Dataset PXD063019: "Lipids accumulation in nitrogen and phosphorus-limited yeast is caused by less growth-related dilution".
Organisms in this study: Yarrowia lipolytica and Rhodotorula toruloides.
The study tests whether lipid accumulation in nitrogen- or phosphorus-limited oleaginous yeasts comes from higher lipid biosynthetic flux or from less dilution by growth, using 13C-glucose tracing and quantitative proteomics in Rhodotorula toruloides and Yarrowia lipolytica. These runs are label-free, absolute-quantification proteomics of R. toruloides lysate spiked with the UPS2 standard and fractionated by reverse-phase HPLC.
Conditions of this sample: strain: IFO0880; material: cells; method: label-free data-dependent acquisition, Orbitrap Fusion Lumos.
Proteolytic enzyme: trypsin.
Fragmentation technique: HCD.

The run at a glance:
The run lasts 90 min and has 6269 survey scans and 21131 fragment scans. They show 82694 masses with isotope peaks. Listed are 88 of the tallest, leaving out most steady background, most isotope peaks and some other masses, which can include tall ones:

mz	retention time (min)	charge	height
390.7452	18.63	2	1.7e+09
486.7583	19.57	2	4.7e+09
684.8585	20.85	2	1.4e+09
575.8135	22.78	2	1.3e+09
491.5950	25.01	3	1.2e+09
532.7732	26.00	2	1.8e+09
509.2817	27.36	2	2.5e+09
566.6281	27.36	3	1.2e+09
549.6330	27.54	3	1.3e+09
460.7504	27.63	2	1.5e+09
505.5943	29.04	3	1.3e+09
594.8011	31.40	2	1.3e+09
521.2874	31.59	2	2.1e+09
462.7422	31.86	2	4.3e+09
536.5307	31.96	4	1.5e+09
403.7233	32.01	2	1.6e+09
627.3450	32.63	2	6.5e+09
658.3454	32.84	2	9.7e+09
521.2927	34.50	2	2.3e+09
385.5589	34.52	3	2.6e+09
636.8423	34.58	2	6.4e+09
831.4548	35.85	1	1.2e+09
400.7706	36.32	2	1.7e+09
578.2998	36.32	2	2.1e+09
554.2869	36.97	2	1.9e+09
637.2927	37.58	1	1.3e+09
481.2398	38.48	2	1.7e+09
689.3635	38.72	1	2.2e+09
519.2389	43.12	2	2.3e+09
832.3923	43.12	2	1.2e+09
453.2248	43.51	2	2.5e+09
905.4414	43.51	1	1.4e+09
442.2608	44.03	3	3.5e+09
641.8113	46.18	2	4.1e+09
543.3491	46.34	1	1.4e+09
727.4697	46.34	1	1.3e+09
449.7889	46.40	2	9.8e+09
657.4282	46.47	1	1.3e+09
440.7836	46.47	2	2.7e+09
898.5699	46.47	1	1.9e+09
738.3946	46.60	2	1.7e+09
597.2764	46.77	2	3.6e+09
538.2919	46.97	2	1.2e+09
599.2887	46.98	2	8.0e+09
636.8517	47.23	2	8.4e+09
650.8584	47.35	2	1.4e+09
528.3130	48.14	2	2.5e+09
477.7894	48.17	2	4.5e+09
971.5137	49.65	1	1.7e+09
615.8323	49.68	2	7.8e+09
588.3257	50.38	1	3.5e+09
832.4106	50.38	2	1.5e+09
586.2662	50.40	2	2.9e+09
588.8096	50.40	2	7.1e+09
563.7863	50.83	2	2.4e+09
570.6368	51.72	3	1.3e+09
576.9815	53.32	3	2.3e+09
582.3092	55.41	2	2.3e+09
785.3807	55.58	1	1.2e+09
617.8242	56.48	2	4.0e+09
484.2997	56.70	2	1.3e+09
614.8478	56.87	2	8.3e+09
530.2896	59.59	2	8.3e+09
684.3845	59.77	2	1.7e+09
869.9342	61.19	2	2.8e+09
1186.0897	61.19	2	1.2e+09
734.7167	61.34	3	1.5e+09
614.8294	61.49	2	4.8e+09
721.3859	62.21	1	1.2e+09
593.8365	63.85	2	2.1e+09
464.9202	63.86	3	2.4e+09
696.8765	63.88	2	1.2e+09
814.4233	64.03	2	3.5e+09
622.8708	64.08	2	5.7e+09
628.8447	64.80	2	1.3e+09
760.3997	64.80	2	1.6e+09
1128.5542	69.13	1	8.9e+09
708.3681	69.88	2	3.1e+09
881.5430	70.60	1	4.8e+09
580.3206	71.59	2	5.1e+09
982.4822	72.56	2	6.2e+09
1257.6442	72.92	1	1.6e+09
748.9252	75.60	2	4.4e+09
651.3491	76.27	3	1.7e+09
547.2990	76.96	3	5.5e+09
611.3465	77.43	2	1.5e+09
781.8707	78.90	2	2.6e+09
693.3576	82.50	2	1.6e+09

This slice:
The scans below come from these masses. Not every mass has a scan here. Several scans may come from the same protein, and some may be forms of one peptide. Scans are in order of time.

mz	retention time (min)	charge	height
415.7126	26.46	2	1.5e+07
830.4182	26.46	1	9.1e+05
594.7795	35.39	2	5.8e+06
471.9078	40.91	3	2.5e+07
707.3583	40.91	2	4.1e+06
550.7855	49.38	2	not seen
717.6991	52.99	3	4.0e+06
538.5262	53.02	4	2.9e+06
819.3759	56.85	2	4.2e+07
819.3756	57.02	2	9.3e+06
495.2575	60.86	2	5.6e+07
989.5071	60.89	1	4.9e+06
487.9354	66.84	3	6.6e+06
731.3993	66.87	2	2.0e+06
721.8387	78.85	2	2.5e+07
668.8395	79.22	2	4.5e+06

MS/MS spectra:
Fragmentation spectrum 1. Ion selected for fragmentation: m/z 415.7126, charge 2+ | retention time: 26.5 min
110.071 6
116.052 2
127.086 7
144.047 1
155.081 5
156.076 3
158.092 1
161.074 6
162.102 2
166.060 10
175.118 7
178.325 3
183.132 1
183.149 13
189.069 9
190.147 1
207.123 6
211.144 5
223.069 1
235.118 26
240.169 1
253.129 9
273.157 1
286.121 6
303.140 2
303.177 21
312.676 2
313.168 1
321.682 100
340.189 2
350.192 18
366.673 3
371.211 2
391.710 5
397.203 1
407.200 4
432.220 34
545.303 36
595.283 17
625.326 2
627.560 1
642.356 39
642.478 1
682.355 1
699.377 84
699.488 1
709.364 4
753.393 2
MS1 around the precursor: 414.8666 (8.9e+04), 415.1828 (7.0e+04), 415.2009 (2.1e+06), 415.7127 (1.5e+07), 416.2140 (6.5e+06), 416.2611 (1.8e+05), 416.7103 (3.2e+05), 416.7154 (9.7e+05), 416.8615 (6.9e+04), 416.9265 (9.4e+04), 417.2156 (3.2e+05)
Proposed sequence: MGPLEQR (prob. 99%)
Peaks accounted for: 321.682 y5++; 699.377 y6; 642.356 y5; 545.303 y4; 432.220 y3; 303.177 y2; 350.192 y6++; 183.149 int PL-CO; 189.069 b2; 175.118 y1; 127.086 int GP-CO; 286.121 b3; 161.074 a2; 155.081 int GP; 211.144 int PL; 407.200 parent-NH3++; 625.326 y5-NH3; 312.676 y5-H2O++; 682.355 y6-NH3; 273.157 y4++; 313.168 y5-NH3++; 158.092 y1-NH3

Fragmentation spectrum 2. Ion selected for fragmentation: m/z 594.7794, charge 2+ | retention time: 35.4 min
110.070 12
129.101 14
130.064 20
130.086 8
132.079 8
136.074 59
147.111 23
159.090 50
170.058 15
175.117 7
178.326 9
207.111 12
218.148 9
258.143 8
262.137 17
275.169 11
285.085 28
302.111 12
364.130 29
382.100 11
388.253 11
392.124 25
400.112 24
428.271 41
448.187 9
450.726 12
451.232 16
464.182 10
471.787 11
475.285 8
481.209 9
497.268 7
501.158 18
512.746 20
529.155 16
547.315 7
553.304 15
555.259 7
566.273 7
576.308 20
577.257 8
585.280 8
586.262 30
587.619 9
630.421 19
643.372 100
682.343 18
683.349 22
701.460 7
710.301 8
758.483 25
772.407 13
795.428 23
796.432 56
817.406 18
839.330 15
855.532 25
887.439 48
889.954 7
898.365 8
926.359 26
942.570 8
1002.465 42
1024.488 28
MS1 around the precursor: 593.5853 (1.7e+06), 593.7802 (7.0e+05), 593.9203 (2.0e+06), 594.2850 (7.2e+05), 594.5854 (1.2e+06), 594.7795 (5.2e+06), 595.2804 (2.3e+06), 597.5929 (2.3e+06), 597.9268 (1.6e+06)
Proposed sequence: WDDEPASIQK (prob. 99%)
Peaks accounted for: 643.372 y6; 159.090 imm(W); 887.439 y8; 1002.465 y9; 586.262 parent-NH3++; 147.111 y1; 129.101 y1-H2O; 772.407 y7; 302.111 b2; 388.253 y3; 275.169 y2; 475.285 y4; 258.143 y2-NH3; 130.086 y1-NH3; 497.268 int PASIQ

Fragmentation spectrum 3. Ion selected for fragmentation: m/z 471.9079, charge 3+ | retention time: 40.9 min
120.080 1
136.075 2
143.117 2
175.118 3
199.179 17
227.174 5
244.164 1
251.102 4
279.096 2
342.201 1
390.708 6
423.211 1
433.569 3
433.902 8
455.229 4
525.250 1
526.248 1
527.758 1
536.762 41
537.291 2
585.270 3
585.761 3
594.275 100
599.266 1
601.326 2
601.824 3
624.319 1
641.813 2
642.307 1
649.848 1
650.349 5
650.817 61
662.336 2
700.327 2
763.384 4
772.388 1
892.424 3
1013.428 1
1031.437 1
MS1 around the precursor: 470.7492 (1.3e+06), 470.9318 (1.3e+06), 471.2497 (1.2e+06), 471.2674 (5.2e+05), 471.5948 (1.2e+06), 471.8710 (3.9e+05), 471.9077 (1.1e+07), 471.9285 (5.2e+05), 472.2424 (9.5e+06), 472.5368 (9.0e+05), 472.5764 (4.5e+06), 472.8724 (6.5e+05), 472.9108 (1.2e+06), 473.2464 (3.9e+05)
Proposed sequence: ILDYETSNFRR (prob. 99%)
Peaks accounted for: 594.275 y9++; 650.817 y10++; 536.762 y8++; 199.179 a2; 390.708 y6++; 227.174 b2; 251.102 int DY-CO; 455.229 y7++; 763.384 y6-NH3; 175.118 y1; 585.761 y9-NH3++; 585.270 y9-H2O++; 892.424 y7-NH3; 136.075 imm(Y); 662.336 y5-NH3; 641.813 y10-H2O++; 279.096 int DY; 342.201 b3; 120.080 imm(F); 527.758 y8-H2O++; 642.307 y10-NH3++

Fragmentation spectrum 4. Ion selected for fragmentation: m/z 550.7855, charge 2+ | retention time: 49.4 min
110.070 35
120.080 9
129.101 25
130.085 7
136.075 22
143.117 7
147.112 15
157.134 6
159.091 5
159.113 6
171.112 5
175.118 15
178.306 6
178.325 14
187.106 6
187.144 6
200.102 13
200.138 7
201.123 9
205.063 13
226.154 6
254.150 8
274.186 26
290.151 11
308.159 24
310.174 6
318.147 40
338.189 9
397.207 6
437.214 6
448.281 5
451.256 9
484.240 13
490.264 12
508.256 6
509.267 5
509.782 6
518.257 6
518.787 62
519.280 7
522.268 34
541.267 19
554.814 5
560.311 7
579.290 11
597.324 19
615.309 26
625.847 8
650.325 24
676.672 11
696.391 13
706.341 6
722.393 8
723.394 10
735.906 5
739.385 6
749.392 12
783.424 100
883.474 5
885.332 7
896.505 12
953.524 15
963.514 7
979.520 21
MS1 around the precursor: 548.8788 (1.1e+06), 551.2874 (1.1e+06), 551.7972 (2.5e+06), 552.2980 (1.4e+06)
Proposed sequence: M[Oxidation]GISVLSSYK (prob. 99%)
Peaks accounted for: 783.424 y7; 518.787 parent-CH4SO++; 318.147 b3; 129.101 y1-H2O; 136.075 imm(Y); 597.324 y5; 953.524 y9; 147.112 y1; 205.063 b2; 696.391 y6; 484.240 y4; 896.505 y8; 290.151 a3; 254.150 b3-CH4SO; 130.085 y1-NH3; 310.174 y2; 397.207 y3

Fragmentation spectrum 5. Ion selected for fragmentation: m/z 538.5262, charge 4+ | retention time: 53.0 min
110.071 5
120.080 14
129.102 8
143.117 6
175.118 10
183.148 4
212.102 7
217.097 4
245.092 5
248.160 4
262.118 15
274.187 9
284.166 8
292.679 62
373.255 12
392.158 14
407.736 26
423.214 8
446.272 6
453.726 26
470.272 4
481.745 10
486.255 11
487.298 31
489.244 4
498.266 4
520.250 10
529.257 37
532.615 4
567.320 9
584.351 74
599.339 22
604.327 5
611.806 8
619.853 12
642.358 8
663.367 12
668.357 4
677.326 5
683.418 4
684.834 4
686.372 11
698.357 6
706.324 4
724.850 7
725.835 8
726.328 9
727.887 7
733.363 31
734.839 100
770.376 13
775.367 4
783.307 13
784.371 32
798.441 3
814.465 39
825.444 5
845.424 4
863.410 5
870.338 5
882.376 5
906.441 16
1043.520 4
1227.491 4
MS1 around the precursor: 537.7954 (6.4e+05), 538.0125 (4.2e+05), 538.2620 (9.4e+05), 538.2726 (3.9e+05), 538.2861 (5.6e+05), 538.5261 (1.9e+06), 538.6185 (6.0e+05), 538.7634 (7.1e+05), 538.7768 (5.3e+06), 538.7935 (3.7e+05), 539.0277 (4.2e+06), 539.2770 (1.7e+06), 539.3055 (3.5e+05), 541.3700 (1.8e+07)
Proposed sequence: KLEDLSPSTHNMDVPNVVR (prob. 99%)
Peaks accounted for: 734.839 b13++; 584.351 y5; 292.679 y5++; 784.371 b14++; 487.298 y4; 733.363 y13++; 599.339 b5; 373.255 y3; 686.372 b6; 486.255 b4; 175.118 y1; 274.187 y2; 567.320 y5-NH3; 726.328 b13-NH3++; 284.166 y5-NH3++; 725.835 b13-H2O++; 611.806 b11++; 724.850 y13-NH3++; 212.102 int PN; 110.071 imm(H); 677.326 b12++; 668.357 b6-H2O; 489.244 y13+++; 775.367 b14-H2O++; 684.834 y12++; 470.272 y4-NH3; 683.418 y6; 1043.520 y9; 798.441 y7

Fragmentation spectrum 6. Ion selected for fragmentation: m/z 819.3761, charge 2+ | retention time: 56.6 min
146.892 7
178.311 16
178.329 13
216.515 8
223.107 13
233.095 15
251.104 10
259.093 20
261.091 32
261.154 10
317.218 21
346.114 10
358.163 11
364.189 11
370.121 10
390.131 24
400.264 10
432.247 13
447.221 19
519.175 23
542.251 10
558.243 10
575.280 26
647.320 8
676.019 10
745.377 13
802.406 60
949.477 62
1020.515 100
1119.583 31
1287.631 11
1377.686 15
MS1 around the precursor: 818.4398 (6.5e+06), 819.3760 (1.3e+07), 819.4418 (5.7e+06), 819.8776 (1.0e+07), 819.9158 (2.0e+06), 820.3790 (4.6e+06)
Proposed sequence: MEEEVAFGGLGAGEGGK (prob. 99%)
Peaks accounted for: 1020.515 y12; 949.477 y11; 802.406 y10; 261.091 b2; 1119.583 y13; 575.280 y7; 390.131 b3; 519.175 b4; 259.093 int EE; 447.221 y5; 233.095 a2; 745.377 y9; 364.189 y9-H2O++; 358.163 int EEV; 261.154 y3

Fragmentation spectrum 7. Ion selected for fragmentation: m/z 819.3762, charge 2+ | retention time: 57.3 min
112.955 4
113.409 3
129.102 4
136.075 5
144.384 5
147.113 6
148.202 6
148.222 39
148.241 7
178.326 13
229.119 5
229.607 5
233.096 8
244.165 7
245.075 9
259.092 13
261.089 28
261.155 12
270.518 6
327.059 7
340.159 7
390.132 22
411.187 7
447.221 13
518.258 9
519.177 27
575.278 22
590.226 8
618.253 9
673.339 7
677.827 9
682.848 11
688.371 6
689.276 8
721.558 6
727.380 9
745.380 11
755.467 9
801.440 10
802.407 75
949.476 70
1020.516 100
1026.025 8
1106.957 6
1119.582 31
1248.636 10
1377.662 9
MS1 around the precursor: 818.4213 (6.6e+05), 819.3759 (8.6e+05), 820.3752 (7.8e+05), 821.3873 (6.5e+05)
Same precursor as scan 6. Recurring here: that scan's y3, y5, y7, y9, y10, y11, y12 and y13.
Proposed sequence: MEEEVAFGGLGAGEGGK (prob. 99%)
Peaks accounted for: 1020.516 y12; 802.407 y10; 949.476 y11; 1119.582 y13; 261.089 b2; 519.177 b4; 390.132 b3; 575.278 y7; 259.092 int EE; 447.221 y5; 261.155 y3; 745.380 y9; 1248.636 y14; 727.380 y9-H2O; 618.253 b5; 1377.662 y15; 518.258 y6; 233.096 a2; 689.276 b6; 147.113 y1; 688.371 y8; 229.119 int EV; 129.102 y1-H2O

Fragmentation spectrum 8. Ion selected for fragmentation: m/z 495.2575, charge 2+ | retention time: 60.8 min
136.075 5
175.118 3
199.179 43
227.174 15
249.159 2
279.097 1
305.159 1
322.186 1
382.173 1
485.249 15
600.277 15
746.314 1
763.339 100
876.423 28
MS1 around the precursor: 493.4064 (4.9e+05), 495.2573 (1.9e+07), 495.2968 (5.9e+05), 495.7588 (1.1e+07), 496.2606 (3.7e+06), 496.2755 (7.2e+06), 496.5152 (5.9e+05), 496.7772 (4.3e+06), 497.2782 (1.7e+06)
Proposed sequence: ILYDYFR (prob. 99%)
Peaks accounted for: 763.339 y5; 199.179 a2; 876.423 y6; 485.249 y3; 600.277 y4; 227.174 b2; 136.075 imm(Y); 175.118 y1; 322.186 y2; 746.314 y5-NH3; 382.173 y5++; 305.159 y2-NH3; 279.097 int YD

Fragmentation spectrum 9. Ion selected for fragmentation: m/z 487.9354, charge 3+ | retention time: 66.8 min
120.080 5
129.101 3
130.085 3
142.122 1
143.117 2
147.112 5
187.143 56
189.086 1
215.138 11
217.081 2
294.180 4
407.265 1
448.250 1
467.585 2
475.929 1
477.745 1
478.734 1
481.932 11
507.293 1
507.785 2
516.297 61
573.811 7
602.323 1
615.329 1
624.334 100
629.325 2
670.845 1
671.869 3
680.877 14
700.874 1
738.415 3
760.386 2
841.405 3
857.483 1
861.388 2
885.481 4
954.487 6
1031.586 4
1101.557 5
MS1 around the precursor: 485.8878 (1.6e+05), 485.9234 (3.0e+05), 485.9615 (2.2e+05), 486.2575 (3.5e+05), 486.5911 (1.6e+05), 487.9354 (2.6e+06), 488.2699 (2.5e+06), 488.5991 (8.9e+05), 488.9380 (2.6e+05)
Proposed sequence: TLTDPLREELFK (prob. 99%)
Peaks accounted for: 624.334 y10++; 516.297 y8++; 187.143 a2; 680.877 y11++; 481.932 parent-H2O+++; 215.138 b2; 573.811 y9++; 147.112 y1; 120.080 imm(F); 294.180 y2; 1031.586 y8; 130.085 y1-NH3; 129.101 y1-H2O; 738.415 int PLREEL; 671.869 y11-H2O++; 507.785 y8-NH3++; 217.081 int TD; 407.265 y3; 507.293 y8-H2O++; 615.329 y10-H2O++; 189.086 int TD-CO

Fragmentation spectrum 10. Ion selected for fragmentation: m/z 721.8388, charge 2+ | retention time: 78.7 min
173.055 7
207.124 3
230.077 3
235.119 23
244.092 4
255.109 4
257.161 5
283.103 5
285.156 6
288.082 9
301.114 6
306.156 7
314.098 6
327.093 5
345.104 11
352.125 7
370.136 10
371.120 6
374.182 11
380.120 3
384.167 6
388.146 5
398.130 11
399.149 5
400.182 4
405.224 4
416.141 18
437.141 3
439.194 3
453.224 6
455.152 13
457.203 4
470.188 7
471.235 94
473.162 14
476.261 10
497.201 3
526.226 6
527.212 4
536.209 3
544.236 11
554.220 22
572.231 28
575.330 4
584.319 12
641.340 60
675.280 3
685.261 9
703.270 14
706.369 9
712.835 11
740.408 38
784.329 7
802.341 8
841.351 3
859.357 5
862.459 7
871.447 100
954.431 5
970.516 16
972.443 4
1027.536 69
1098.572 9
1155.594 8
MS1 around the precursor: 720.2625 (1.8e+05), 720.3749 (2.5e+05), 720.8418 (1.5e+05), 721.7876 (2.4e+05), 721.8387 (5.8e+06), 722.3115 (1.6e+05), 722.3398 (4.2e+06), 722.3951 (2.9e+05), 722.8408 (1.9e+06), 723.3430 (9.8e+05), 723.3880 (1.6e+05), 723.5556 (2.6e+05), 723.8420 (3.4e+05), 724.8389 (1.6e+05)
Proposed sequence: DGDGAGVMVGLPHAF (prob. 99%)
Peaks accounted for: 871.447 y8; 471.235 y4; 1027.536 y10; 641.340 y6; 740.408 y7; 572.231 b7; 235.119 int PH; 554.220 b7-H2O; 416.141 b5; 970.516 y9; 703.270 b8; 473.162 b6; 455.152 b6-H2O; 584.319 y5; 345.104 b4; 544.236 a7; 712.835 parent-H2O++; 398.130 b5-H2O; 374.182 y3; 288.082 b3; 685.261 b8-H2O; 1098.572 y11; 802.341 b9; 1155.594 y12; 173.055 b2; 784.329 b9-H2O; 306.156 int PHA; 285.156 int GAGV; 301.114 int GDGA; 453.224 y4-H2O; 388.146 a5; 859.357 b10; 954.431 b11-H2O; 327.093 b4-H2O; 405.224 int GLPH; 972.443 b11; 244.092 int DGA; 841.351 b10-H2O; 207.124 int PH-CO; 230.077 int GDG; 675.280 a8

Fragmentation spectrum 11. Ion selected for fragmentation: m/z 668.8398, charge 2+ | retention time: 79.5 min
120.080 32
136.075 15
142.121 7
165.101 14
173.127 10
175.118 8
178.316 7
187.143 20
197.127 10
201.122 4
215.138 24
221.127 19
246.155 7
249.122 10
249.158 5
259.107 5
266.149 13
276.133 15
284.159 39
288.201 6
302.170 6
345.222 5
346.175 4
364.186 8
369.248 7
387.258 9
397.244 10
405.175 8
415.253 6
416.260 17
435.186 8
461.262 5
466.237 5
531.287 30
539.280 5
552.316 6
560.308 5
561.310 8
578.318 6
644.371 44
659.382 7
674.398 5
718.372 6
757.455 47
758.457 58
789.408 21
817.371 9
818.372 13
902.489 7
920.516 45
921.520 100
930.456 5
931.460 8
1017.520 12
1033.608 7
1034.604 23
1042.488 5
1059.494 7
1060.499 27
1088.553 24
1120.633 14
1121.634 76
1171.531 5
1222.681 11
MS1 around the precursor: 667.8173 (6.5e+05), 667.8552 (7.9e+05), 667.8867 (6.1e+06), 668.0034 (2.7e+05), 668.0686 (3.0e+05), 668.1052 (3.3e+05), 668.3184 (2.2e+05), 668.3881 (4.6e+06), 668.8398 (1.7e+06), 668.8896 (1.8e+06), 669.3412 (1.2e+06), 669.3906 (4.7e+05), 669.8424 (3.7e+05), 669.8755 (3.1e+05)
Proposed sequence: TFADIADSLDLR (prob. 90%)
Peaks accounted for: 120.080 imm(F); 1088.553 y10; 789.408 y7; 221.127 a2; 1017.520 y9; 249.122 b2; 435.186 b4; 175.118 y1; 902.489 y8; 718.372 y6; 288.201 y2
Likely interfering peptide: LTSLYLIDAVAR, 2+, precursor 667.89. Ions: 215.138 b2; 246.155 y2; 302.170 b3; 345.222 y3; 415.253 b4; 416.260 y4; 531.287 y5; 578.318 b5; 644.371 y6; 757.455 y7; 920.516 y8; 1120.633 y10

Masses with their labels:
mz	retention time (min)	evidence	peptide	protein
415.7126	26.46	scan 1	MGPLEQR	Neuroguidin-like protein (A0A0K3C795)
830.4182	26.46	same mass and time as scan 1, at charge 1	MGPLEQR	Neuroguidin-like protein (A0A0K3C795)
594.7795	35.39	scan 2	WDDEPASIQK	Ribonuclease (A0A061B776)
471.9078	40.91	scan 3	ILDYETSNFRR	Neuroguidin-like protein (A0A0K3C795)
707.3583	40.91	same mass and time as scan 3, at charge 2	ILDYETSNFRR	Neuroguidin-like protein (A0A0K3C795)
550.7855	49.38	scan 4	M[Oxidation]GISVLSSYK	Glutamate synthase [NADH] (A0A0K3CF34)
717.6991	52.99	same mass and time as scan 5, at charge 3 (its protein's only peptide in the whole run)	KLEDLSPSTHNMDVPNVVR	Eukaryotic translation initiation factor 5A (A0A2S9ZZ14) (rests on one peptide)
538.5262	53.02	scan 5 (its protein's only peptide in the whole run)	KLEDLSPSTHNMDVPNVVR	Eukaryotic translation initiation factor 5A (A0A2S9ZZ14) (rests on one peptide)
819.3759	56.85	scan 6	MEEEVAFGGLGAGEGGK	Neuroguidin-like protein (A0A0K3C795)
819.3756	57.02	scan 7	MEEEVAFGGLGAGEGGK	Neuroguidin-like protein (A0A0K3C795)
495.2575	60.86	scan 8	ILYDYFR	Glutamate synthase [NADH] (A0A0K3CF34)
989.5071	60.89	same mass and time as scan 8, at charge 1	ILYDYFR	Glutamate synthase [NADH] (A0A0K3CF34)
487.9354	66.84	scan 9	TLTDPLREELFK	Ribonuclease (A0A061B776)
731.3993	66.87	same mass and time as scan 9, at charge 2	TLTDPLREELFK	Ribonuclease (A0A061B776)
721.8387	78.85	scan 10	DGDGAGVMVGLPHAF	Glutamate synthase [NADH] (A0A0K3CF34)
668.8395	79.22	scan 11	TFADIADSLDLR	Glutamate synthase [NADH] (A0A0K3CF34)

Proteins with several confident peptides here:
- Scans 1, 3, 6 and 7: 3 peptides of Neuroguidin-like protein (FGENESH: predicted gene_1.176, A0A0K3C795). These scans cover residues 117-123, 255-265 and 279-295 of its 372 residues.
- Scans 2 and 9: 2 peptides of Ribonuclease (RHTO0S_11e04346g, A0A061B776). These scans cover residues 117-128 and 313-322 of its 348 residues.
- Scans 4, 8, 10 and 11: 4 peptides of Glutamate synthase [NADH] (FGENESH: predicted gene_8.25, A0A0K3CF34). These scans cover residues 118-132, 178-189, 596-602 and 818-827 of its 2169 residues.